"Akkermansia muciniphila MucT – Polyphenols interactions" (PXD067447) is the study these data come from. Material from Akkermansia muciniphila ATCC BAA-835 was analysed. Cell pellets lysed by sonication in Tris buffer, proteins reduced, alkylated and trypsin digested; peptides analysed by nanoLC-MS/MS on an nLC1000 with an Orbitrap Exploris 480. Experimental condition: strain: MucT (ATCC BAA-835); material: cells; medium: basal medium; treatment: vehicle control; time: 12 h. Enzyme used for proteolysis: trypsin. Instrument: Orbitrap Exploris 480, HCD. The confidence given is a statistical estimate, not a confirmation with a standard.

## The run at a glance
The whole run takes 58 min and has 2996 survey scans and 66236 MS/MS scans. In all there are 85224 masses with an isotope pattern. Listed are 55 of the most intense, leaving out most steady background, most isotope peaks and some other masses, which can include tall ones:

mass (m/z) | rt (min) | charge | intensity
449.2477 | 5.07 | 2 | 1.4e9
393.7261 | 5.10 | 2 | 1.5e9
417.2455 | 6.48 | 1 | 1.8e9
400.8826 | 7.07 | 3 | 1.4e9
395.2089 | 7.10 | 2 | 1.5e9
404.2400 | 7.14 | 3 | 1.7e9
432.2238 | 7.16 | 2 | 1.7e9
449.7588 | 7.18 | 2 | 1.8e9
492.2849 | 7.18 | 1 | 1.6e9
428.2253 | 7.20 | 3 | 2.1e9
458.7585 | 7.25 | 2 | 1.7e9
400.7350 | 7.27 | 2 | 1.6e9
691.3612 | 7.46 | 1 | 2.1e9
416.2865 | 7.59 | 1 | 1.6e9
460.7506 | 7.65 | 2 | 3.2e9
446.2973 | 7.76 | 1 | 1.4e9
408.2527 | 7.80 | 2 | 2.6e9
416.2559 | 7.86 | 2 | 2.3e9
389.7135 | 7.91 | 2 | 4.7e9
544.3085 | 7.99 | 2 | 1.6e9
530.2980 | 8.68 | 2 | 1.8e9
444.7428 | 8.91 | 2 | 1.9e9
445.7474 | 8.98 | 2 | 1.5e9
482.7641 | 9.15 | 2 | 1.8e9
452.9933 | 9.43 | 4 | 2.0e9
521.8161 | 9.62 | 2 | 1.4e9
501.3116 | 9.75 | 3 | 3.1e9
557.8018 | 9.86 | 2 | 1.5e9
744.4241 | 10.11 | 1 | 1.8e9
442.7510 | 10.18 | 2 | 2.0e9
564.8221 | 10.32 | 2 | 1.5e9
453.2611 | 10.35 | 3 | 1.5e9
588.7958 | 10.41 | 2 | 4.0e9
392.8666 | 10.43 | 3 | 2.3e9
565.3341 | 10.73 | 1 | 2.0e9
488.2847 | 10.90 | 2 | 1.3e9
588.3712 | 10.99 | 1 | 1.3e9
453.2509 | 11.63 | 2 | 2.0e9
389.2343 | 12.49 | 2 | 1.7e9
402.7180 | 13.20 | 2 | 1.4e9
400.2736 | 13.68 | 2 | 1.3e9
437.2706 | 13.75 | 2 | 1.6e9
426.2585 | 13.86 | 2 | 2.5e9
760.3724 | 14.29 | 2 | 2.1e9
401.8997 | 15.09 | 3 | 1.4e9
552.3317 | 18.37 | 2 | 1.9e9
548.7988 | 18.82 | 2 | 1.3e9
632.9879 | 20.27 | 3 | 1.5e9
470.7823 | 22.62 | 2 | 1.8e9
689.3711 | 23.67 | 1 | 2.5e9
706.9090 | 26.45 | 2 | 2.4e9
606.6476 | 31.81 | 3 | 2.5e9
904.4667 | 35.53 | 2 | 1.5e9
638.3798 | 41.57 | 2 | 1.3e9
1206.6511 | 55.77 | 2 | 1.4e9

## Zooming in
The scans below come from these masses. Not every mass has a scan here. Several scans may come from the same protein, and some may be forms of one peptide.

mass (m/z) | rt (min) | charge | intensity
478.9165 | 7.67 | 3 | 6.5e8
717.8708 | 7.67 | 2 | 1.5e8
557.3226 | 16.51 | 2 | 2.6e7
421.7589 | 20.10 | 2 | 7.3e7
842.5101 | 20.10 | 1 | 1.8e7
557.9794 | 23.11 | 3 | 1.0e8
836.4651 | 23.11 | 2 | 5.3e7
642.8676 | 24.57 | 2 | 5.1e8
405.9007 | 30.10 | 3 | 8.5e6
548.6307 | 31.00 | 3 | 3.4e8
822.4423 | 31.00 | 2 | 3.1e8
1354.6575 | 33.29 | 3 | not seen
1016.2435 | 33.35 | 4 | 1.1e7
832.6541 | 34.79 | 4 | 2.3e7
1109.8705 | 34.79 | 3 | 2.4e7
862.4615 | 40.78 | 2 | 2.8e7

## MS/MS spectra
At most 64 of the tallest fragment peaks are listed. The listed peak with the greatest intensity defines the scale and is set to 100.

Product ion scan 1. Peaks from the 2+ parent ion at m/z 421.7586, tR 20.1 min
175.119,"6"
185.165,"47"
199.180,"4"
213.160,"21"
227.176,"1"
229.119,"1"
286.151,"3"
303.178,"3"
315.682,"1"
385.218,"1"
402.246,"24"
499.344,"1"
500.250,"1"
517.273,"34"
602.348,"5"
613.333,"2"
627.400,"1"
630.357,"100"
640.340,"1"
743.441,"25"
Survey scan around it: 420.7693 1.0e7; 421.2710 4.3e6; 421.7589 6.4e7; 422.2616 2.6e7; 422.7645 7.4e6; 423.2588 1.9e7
Candidate peptides:
1) VLLDVQR	99%
Annotation:
- y1 +R, 175.119
- y2 +Q, 303.178
- y3 +V, 402.246
- y4 +D, 517.273
- y5 +L, 630.357
- y5 2+, 315.682
- y6 +L, 743.441
- b2 +VL, 213.160
- y2-NH3, 286.151
- y3-NH3, 385.218
- y4-NH3, 500.250
- y5-NH3, 613.333
- a2, 185.165
- int LL-CO, 199.180
- int LL, 227.176
- int LD, 229.119

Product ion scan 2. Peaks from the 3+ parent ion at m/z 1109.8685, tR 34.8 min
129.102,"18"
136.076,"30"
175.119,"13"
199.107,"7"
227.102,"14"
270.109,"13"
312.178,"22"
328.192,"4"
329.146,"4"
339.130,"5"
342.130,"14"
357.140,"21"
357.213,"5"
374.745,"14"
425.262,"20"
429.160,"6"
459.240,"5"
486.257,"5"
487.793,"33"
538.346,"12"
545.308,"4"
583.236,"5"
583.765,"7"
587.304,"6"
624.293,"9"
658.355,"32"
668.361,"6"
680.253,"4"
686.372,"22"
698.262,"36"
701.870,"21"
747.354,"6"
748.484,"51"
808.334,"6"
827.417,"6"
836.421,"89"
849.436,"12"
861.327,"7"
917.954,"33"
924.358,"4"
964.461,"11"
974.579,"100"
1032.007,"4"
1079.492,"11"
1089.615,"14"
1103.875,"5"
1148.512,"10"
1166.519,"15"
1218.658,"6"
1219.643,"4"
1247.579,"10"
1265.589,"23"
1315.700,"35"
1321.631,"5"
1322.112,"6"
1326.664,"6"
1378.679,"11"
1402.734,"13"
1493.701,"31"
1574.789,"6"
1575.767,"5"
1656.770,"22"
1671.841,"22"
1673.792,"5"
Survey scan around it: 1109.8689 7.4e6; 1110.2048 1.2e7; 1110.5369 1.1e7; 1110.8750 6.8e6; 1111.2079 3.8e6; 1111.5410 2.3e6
Candidate peptides:
1) KLDETVYDDSVLDYPGDSPEDPEPLLIHR	99%
Annotation:
- y1 +R, 175.119
- y2 +H, 312.178
- y3 +I, 425.262
- y4 +L, 538.346
- y6 +PL, 748.484
- y6 2+, 374.745
- y8 +PE, 974.579
- y8 2+, 487.793
- y9 +D, 1089.615
- y9 2+, 545.308
- y10 +E, 1218.658
- y11 +P, 1315.700
- y11 2+, 658.355
- y12 +S, 1402.734
- y12 2+, 701.870
- y14 +GD, 1574.789
- y15 +P, 1671.841
- y15 2+, 836.421
- y16 2+ +Y, 917.954
- y18 2+ +LD, 1032.007
- b3 +KLD, 357.213
- b4 +E, 486.257
- b5 +T, 587.304
- b6 +V, 686.372
- b7 +Y, 849.436
- b8 +D, 964.461
- b9 +D, 1079.492
- b10 +S, 1166.519
- b10 2+, 583.765
- b11 +V, 1265.589
- b12 +L, 1378.679
- b13 +D, 1493.701
- b13 2+, 747.354
- b14 +Y, 1656.770
- y15-H2O 2+, 827.417
- b6-H2O, 668.361
- b10-H2O, 1148.512
- b11-H2O, 1247.579
- b11-H2O 2+, 624.293
- parent-H2O 3+, 1103.875
- int PE-CO, 199.107
- int PE, 227.102
- int PGD, 270.109
- int PED, 342.130
- int PGDS, 357.140
- int DSPE, 429.160
- int PGDSPE, 583.236
- immonium Y, 136.076

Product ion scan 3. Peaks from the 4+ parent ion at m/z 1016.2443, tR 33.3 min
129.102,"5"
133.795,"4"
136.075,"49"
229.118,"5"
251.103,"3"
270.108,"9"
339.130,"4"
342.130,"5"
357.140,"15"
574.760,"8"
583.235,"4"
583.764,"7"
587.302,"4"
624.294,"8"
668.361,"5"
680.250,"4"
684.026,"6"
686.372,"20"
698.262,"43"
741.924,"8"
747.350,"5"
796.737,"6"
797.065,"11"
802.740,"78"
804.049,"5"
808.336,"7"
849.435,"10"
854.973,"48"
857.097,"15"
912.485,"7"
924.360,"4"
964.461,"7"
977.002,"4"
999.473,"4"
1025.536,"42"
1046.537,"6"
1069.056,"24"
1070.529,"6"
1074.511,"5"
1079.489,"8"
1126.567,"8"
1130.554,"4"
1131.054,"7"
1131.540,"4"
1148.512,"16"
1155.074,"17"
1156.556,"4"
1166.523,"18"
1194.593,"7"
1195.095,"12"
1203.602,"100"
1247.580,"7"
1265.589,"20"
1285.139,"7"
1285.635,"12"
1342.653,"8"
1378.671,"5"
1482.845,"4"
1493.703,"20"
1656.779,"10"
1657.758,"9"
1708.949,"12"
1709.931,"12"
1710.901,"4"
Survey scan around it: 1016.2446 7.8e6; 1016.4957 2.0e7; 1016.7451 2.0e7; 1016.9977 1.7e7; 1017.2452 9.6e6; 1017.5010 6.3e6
Compared with scan 2, the neutral mass is about 734.36 Da heavier. The peaks in common include that scan's b9, b10, b10 2+, b11, b12, b13, b13 2+ and b14. Shifted by that mass, divided by the ion's charge: that scan's y2 to 1046.537 (y8 here), y6 to 1482.845 (y12 here), y6 2+ to 741.924 (y12 2+ here), y8 to 1708.949 (y14 here), y8 2+ to 854.973 (y14 2+ here).
Candidate peptides:
1) KLDETVYDDSVLDYPGDSPEDPEPLLIHRESYNLK	99%
Annotation:
- y8, 1046.537
- y12, 1482.845
- y12 2+, 741.924
- y14 +PE, 1708.949
- y14 2+, 854.973
- y15 2+ +D, 912.485
- y16 2+ +E, 977.002
- y17 2+ +P, 1025.536
- y17 3+, 684.026
- y18 2+ +S, 1069.056
- y19 2+ +D, 1126.567
- y20 2+ +G, 1155.074
- y21 2+ +P, 1203.602
- y21 3+, 802.740
- y22 2+ +Y, 1285.139
- y22 3+, 857.097
- y23 2+ +D, 1342.653
- b5, 587.302
- b6 +V, 686.372
- b7 +Y, 849.435
- b8 +D, 964.461
- b9 +D, 1079.489
- b10 +S, 1166.523
- b10 2+, 583.764
- b11 +V, 1265.589
- b12 +L, 1378.671
- b13 +D, 1493.703
- b13 2+, 747.350
- b14 +Y, 1656.779
- y1-H2O, 129.102
- y21-H2O 2+, 1194.593
- y21-NH3 2+, 1195.095
- b6-H2O, 668.361
- b10-H2O, 1148.512
- b10-H2O 2+, 574.760
- b11-H2O, 1247.580
- b11-H2O 2+, 624.294
- int LD, 229.118
- int SY, 251.103
- int PGD, 270.108
- int PED, 342.130
- int PGDS, 357.140
- int PGDSPE, 583.235
- immonium Y, 136.075
- y22 2+ M+1, 1285.635

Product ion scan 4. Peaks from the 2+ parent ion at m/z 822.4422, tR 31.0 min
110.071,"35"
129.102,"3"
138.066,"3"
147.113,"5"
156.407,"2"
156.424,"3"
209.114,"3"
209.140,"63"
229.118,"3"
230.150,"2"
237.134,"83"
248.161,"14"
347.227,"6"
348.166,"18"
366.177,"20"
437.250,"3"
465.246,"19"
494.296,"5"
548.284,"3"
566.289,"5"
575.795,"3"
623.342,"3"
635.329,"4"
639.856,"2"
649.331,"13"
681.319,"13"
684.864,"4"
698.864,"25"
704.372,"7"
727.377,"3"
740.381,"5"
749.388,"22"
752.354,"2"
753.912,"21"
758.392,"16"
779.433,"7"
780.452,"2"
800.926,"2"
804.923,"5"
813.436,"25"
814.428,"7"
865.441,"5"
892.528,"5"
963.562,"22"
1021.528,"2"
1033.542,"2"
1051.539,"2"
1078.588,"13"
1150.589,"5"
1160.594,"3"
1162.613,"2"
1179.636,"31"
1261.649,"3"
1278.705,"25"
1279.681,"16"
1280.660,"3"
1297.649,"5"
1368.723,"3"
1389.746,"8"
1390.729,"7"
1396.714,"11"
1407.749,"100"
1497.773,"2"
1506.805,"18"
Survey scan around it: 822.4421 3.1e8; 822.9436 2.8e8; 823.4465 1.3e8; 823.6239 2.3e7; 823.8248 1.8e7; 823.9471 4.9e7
Candidate peptides:
1) HVEVTDAIREFVTK	99%
Annotation:
- y1 +K, 147.113
- y2 +T, 248.161
- y3 +V, 347.227
- y4 +F, 494.296
- y5 +E, 623.342
- y6 +R, 779.433
- y7 +I, 892.528
- y8 +A, 963.562
- y9 +D, 1078.588
- y10 +T, 1179.636
- y11 +V, 1278.705
- y11 2+, 639.856
- y12 +E, 1407.749
- y12 2+, 704.372
- y13 +V, 1506.805
- y13 2+, 753.912
- b2 +HV, 237.134
- b3 +E, 366.177
- b4 +V, 465.246
- b5 +T, 566.289
- b6 +D, 681.319
- b7 +A, 752.354
- b8 +I, 865.441
- b9 +R, 1021.528
- b10 +E, 1150.589
- b10 2+, 575.795
- b11 +F, 1297.649
- b11 2+, 649.331
- b12 +V, 1396.714
- b12 2+, 698.864
- b13 +T, 1497.773
- b13 2+, 749.388
- y1-H2O, 129.102
- y2-H2O, 230.150
- y10-NH3, 1162.613
- y12-H2O, 1389.746
- y12-NH3, 1390.729
- b3-H2O, 348.166
- b5-H2O, 548.284
- b13-H2O 2+, 740.381
- a2, 209.140
- a4, 437.250
- a12, 1368.723
- parent-H2O 2+, 813.436
- int VE, 229.118
- immonium H, 110.071

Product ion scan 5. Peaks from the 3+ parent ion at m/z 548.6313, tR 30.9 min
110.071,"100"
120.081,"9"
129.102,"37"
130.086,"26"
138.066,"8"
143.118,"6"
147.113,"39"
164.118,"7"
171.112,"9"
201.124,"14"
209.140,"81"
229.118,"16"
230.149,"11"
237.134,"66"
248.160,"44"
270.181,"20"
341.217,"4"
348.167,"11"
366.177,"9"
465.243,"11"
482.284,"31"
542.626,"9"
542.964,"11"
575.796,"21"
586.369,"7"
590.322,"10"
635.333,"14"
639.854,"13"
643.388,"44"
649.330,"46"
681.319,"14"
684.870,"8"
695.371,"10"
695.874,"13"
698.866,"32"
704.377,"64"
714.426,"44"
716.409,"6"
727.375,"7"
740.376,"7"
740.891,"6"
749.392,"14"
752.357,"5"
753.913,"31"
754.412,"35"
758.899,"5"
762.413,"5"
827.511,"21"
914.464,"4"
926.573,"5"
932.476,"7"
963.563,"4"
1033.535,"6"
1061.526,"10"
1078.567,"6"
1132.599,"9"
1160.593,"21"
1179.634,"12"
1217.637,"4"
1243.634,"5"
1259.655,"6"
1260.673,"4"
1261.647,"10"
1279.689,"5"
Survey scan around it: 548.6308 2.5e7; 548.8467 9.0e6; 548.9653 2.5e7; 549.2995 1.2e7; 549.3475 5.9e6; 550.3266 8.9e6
Same neutral mass as scan 4, in a different charge state and at about the same time. The peaks in common include that scan's b13 2+, y1, y2, y8, y10, y11 2+, y12 2+ and y13 2+.
Candidate peptides:
1) HVEVTDAIREFVTK	99%
Annotation:
- y1 +K, 147.113
- y2 +T, 248.160
- y8, 963.563
- y8 2+, 482.284
- y10 +TD, 1179.634
- y10 2+, 590.322
- y11 2+ +V, 639.854
- y12 2+ +E, 704.377
- y13 2+ +V, 753.913
- b2 +HV, 237.134
- b3 +E, 366.177
- b4 +V, 465.243
- b6 +TD, 681.319
- b7 +A, 752.357
- b10 2+ +IRE, 575.796
- b11 2+ +F, 649.330
- b12 2+ +V, 698.866
- b13 2+ +T, 749.392
- y1-H2O, 129.102
- y1-NH3, 130.086
- y2-H2O, 230.149
- y6-NH3, 762.413
- y12-H2O 2+, 695.371
- b3-H2O, 348.167
- b13-H2O 2+, 740.376
- a2, 209.140
- parent-H2O 3+, 542.626
- int VT, 201.124
- int VE, 229.118
- immonium H, 110.071
- immonium F, 120.081
- parent-H2O 3+ M+1, 542.964
- y12-H2O 2+ M+1, 695.874
- y13 2+ M+1, 754.412
Looks chimeric with: GIVLAGGGALLR/2 at m/z 548.85, with b2 171.112, b3 270.181, y6 586.369, y7 643.388, y8 714.426, y9 827.511, y10 926.573

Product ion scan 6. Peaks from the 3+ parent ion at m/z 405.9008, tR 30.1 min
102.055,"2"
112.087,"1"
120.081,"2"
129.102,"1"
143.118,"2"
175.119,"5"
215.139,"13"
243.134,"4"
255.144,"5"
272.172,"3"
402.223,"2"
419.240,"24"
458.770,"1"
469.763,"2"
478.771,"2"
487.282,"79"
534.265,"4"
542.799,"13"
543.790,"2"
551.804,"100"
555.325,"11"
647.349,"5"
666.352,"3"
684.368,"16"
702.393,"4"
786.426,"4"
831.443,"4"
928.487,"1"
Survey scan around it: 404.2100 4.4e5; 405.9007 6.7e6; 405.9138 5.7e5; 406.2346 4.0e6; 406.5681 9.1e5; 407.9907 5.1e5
Candidate peptides:
1) IEGIRLDFPR	99%
Annotation:
- y1 +R, 175.119
- y2 +P, 272.172
- y3 +F, 419.240
- y4 +D, 534.265
- y5 +L, 647.349
- y7 2+ +IR, 458.770
- y8 2+ +G, 487.282
- y9 2+ +E, 551.804
- b2 +IE, 243.134
- y2-NH3, 255.144
- y6-NH3, 786.426
- y8-NH3 2+, 478.771
- y9-H2O 2+, 542.799
- a2, 215.139
- immonium E, 102.055
- immonium R-NH3, 112.087
- immonium F, 120.081

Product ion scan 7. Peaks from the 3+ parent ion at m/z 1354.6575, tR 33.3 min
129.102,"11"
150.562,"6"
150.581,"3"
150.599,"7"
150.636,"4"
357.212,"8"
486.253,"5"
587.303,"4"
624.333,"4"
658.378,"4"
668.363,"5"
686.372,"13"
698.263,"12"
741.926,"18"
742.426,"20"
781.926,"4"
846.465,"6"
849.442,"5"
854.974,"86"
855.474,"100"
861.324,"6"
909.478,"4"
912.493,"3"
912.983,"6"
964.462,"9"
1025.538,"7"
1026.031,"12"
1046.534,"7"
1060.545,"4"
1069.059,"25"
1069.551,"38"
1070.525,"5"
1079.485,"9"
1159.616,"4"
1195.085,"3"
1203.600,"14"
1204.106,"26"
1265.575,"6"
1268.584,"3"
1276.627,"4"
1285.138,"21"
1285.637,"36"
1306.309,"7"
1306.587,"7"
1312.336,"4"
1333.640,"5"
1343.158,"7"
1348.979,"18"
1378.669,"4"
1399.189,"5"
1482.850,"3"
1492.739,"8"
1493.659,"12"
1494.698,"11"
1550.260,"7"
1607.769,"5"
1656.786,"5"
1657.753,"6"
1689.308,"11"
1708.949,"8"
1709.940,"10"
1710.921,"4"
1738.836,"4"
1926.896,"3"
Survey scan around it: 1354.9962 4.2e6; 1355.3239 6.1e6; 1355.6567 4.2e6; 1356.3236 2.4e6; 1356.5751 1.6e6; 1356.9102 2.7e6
Same neutral mass as scan 3, in a different charge state and at about the same time. The peaks in common include scan 3's y12 2+, y14, y14 2+, y15 2+, y17 2+, y18 2+, y21 2+ and y22 2+.
Candidate peptides:
1) KLDETVYDDSVLDYPGDSPEDPEPLLIHRESYNLK	99%
Annotation:
- y5, 624.333
- y7 +RE, 909.478
- y8 +H, 1046.534
- y9 +I, 1159.616
- y12 +PLL, 1482.850
- y12 2+, 741.926
- y14 +PE, 1708.949
- y14 2+, 854.974
- y15 2+ +D, 912.493
- y17 2+ +PE, 1025.538
- y18 2+ +S, 1069.059
- y21 2+ +PGD, 1203.600
- y22 2+ +Y, 1285.138
- y24 2+ +LD, 1399.189
- b3 +KLD, 357.212
- b4 +E, 486.253
- b5 +T, 587.303
- b6 +V, 686.372
- b7 +Y, 849.442
- b8 +D, 964.462
- b9 +D, 1079.485
- b11 +SV, 1265.575
- b12 +L, 1378.669
- b14 +DY, 1656.786
- y1-H2O, 129.102
- y14-NH3 2+, 846.465
- y18-NH3 2+, 1060.545
- y21-NH3 2+, 1195.085
- y22-NH3 2+, 1276.627
- y23-H2O 2+, 1333.640
- b6-H2O, 668.363
- a6, 658.378
- parent-NH3 3+, 1348.979
- y12 2+ M+1, 742.426
- y14 2+ M+1, 855.474
- y17 2+ M+1, 1026.031
- y21 2+ M+1, 1204.106
- y22 2+ M+1, 1285.637
- y14 M+1, 1709.940

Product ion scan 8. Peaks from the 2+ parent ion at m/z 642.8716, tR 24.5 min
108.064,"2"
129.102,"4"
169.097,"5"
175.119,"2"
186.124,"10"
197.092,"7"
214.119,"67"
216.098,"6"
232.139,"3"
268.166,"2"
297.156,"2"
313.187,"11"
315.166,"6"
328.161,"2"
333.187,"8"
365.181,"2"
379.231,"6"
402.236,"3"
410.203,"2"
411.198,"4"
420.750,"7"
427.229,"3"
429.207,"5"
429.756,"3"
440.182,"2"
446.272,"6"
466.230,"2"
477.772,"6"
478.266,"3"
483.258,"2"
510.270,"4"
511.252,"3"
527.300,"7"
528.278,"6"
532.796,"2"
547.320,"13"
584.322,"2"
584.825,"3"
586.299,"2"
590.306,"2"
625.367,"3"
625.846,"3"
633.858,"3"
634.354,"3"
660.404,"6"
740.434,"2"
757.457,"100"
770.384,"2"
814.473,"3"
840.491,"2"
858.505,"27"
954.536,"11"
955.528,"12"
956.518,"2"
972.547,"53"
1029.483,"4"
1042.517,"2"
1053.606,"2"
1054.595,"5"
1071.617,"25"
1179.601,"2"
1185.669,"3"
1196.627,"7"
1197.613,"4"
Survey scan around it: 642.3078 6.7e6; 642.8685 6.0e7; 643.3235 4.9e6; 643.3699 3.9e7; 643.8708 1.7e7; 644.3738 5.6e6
Candidate peptides:
1) VNVNTPITITGR	90%
Annotation:
- y1 +R, 175.119
- y2 +G, 232.139
- y3 +T, 333.187
- y4 +I, 446.272
- y5 +T, 547.320
- y6 +I, 660.404
- y7 +P, 757.457
- y7 2+, 379.231
- y8 +T, 858.505
- y8 2+, 429.756
- y9 +N, 972.547
- y10 +V, 1071.617
- y11 +N, 1185.669
- b2 +VN, 214.119
- b3 +V, 313.187
- b4 +N, 427.229
- b5 +T, 528.278
- y7-NH3, 740.434
- y8-H2O, 840.491
- y8-H2O 2+, 420.750
- y9-H2O, 954.536
- y9-NH3, 955.528
- y9-H2O 2+, 477.772
- y9-NH3 2+, 478.266
- y10-NH3, 1054.595
- y11-NH3 2+, 584.825
- b2-NH3, 197.092
- b4-NH3, 410.203
- b5-H2O, 510.270
- b5-NH3, 511.252
- a2, 186.124
- parent-H2O 2+, 633.858
- parent-NH3 2+, 634.354
- int NT, 216.098
- int VNT-H2O, 297.156
- int VNT, 315.166
- int NVN, 328.161
- int NVNT, 429.207

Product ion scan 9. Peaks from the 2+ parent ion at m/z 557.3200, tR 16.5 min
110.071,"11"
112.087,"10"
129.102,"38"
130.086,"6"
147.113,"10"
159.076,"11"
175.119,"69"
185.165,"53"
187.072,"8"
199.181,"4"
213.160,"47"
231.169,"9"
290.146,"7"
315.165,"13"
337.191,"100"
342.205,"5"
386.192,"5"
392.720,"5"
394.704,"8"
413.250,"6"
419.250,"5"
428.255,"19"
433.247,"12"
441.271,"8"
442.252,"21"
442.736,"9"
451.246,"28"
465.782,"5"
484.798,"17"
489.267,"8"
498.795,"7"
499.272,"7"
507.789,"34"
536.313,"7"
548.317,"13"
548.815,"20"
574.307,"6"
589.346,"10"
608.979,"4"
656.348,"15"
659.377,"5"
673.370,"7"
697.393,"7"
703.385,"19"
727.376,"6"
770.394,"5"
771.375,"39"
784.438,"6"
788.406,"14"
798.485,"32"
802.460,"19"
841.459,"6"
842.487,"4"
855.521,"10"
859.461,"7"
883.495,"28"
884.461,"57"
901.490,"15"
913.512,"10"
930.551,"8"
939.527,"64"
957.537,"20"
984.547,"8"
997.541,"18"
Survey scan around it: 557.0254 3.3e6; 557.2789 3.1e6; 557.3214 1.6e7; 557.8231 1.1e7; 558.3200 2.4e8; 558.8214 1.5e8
Compared with scan 1, the neutral mass is about 271.12 Da heavier. Shared peaks include scan 1's b2 and y1. Shifted by that mass, divided by the ion's charge: scan 1's y2 to 574.307 (y4 here), y3 to 673.370 (y5 here), y4 to 788.406 (y6 here), y5 to 901.490 (y7 here), y5 2+ to 451.246 (y7 2+ here).
Candidate peptides:
1) VLLDVQRDR	90%
Annotation:
- y1 +R, 175.119
- y2 +D, 290.146
- y4 +QR, 574.307
- y5 +V, 673.370
- y5 2+, 337.191
- y6 +D, 788.406
- y6 2+, 394.704
- y7 +L, 901.490
- y7 2+, 451.246
- y8 2+ +L, 507.789
- b2 +VL, 213.160
- b4 +LD, 441.271
- b8, 939.527
- y5-NH3, 656.348
- y6-H2O, 770.394
- y6-NH3, 771.375
- y6-NH3 2+, 386.192
- y7-NH3, 884.461
- y7-NH3 2+, 442.736
- y8-NH3, 997.541
- y8-NH3 2+, 499.272
- a2, 185.165
- parent-H2O 2+, 548.317
- parent-NH3 2+, 548.815
- int LLD, 342.205
- immonium R-NH3, 112.087
Looks chimeric with: GQKVNPIGFR/2 at m/z 558.32, with b4 413.250, y5 589.346, y6 703.385, y7 802.460, y8 930.551

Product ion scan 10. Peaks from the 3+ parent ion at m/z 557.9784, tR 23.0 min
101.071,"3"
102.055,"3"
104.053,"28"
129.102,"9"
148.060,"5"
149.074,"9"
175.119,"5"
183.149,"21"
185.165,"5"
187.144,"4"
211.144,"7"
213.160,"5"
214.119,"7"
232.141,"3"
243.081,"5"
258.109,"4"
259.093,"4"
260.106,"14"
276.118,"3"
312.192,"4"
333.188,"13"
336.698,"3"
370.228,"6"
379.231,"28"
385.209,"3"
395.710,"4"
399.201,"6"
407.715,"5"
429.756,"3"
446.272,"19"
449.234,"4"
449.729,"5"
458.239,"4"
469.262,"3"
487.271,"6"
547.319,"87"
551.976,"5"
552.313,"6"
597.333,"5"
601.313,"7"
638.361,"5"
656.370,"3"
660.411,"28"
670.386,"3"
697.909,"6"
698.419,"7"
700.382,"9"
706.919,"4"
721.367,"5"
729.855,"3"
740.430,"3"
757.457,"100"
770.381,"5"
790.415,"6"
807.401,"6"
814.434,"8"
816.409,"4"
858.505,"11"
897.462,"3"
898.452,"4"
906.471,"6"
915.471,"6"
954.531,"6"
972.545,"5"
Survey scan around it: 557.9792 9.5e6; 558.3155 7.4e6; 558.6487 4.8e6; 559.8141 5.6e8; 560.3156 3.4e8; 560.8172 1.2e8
Relative to scan 8, this peptide measures about 387.18 Da heavier. Recurring here: scan 8's y4, y5, y6, y7, y7 2+, y8, y8 2+ and y9. Shifted by that mass: that scan's b2 to 601.313 (b5 here), b3 to 700.382 (b6 here), b5 to 915.471 (b8 here).
Candidate peptides:
1) MQKVNVNTPITITGR	99%
Annotation:
- y1 +R, 175.119
- y2 +G, 232.141
- y3 +T, 333.188
- y4 +I, 446.272
- y5 +T, 547.319
- y6 +I, 660.411
- y7 +P, 757.457
- y7 2+, 379.231
- y8 +T, 858.505
- y8 2+, 429.756
- y9 +N, 972.545
- y13 2+, 706.919
- b2 +MQ, 260.106
- b4 +KV, 487.271
- b5 +N, 601.313
- b6 +V, 700.382
- b7 2+ +N, 407.715
- b8 +T, 915.471
- b8 2+, 458.239
- y7-NH3, 740.430
- y7-H2O 2+, 370.228
- y9-H2O, 954.531
- y13-H2O 2+, 697.909
- b2-NH3, 243.081
- b4-H2O, 469.262
- b7-NH3 2+, 399.201
- b8-H2O, 897.462
- b8-NH3, 898.452
- b8-H2O 2+, 449.234
- b8-NH3 2+, 449.729
- parent-H2O 3+, 551.976
- int PI-CO, 183.149
- int PI, 211.144
- int VN, 214.119
- int TPI, 312.192
- immonium Q, 101.071
- immonium M, 104.053
- parent-H2O 3+ M+1, 552.313

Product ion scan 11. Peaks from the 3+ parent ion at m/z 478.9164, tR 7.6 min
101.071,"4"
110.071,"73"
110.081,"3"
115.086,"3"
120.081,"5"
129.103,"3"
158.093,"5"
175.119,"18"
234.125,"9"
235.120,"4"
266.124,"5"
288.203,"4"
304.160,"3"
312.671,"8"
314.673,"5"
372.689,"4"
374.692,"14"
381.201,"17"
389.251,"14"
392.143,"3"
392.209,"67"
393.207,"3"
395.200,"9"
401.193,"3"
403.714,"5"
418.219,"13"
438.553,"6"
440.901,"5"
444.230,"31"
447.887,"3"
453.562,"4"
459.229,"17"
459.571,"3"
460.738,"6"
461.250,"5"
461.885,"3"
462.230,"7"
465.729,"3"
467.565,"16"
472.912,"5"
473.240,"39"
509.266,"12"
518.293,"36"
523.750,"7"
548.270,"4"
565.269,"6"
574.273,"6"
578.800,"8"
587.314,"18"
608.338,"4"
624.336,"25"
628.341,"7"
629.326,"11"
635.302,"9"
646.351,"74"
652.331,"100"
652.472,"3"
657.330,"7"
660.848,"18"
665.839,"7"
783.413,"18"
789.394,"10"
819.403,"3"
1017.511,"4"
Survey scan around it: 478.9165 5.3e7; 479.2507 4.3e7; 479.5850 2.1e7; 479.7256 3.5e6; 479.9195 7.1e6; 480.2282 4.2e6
Candidate peptides:
1) NFRPHHQETIR	99%
Annotation:
- y1 +R, 175.119
- y2 +I, 288.203
- y3 +T, 389.251
- y4 +E, 518.293
- y5 +Q, 646.351
- y6 +H, 783.413
- y6 2+, 392.209
- y7 2+ +H, 460.738
- y8 2+ +P, 509.266
- y9 2+ +R, 587.314
- y10 2+ +F, 660.848
- y10 3+, 440.901
- b3 +NFR, 418.219
- b5 +PH, 652.331
- b6 +H, 789.394
- b6 2+, 395.200
- b7 2+ +Q, 459.229
- b8 2+ +E, 523.750
- b9 2+ +T, 574.273
- y1-NH3, 158.093
- y5-H2O, 628.341
- y5-NH3, 629.326
- y5-H2O 2+, 314.673
- y9-NH3 2+, 578.800
- b3-NH3, 401.193
- b5-NH3, 635.302
- b9-H2O 2+, 565.269
- a2, 234.125
- a5, 624.336
- parent-H2O 3+, 472.912
- parent-NH3 3+, 473.240
- int PH, 235.120
- int HQ, 266.124
- immonium Q, 101.071
- immonium H, 110.071
- immonium F, 120.081

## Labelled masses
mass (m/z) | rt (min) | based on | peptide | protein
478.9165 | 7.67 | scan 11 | NFRPHHQETIR | Ribosome hibernation promoting factor (B2UQU2)
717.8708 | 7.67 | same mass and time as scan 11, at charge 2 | NFRPHHQETIR | Ribosome hibernation promoting factor (B2UQU2)
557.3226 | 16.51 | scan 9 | VLLDVQRDR | Ribosome hibernation promoting factor (B2UQU2)
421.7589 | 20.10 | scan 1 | VLLDVQR | Ribosome hibernation promoting factor (B2UQU2)
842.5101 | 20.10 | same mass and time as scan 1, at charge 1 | VLLDVQR | Ribosome hibernation promoting factor (B2UQU2)
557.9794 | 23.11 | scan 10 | MQKVNVNTPITITGR | Ribosome hibernation promoting factor (B2UQU2)
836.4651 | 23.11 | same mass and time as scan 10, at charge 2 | MQKVNVNTPITITGR | Ribosome hibernation promoting factor (B2UQU2)
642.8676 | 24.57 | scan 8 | VNVNTPITITGR | Ribosome hibernation promoting factor (B2UQU2)
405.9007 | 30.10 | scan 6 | IEGIRLDFPR | Ribosome hibernation promoting factor (B2UQU2)
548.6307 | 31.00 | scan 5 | HVEVTDAIREFVTK | Ribosome hibernation promoting factor (B2UQU2)
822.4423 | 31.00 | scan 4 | HVEVTDAIREFVTK | Ribosome hibernation promoting factor (B2UQU2)
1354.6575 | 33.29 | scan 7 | KLDETVYDDSVLDYPGDSPEDPEPLLIHRESYNLK | Ribosome hibernation promoting factor (B2UQU2)
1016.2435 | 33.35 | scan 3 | KLDETVYDDSVLDYPGDSPEDPEPLLIHRESYNLK | Ribosome hibernation promoting factor (B2UQU2)
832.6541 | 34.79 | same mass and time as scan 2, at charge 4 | KLDETVYDDSVLDYPGDSPEDPEPLLIHR | Ribosome hibernation promoting factor (B2UQU2)
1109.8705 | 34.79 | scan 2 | KLDETVYDDSVLDYPGDSPEDPEPLLIHR | Ribosome hibernation promoting factor (B2UQU2)
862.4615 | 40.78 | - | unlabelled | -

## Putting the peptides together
- Scans 1, 2, 3, 4, 5, 6, 7, 8, 9, 10 and 11: 9 peptides of Ribosome hibernation promoting factor (Amuc_0999, B2UQU2). These scans cover residues 1-29, 31-40, 46-54 and 103-148 of its 197 residues.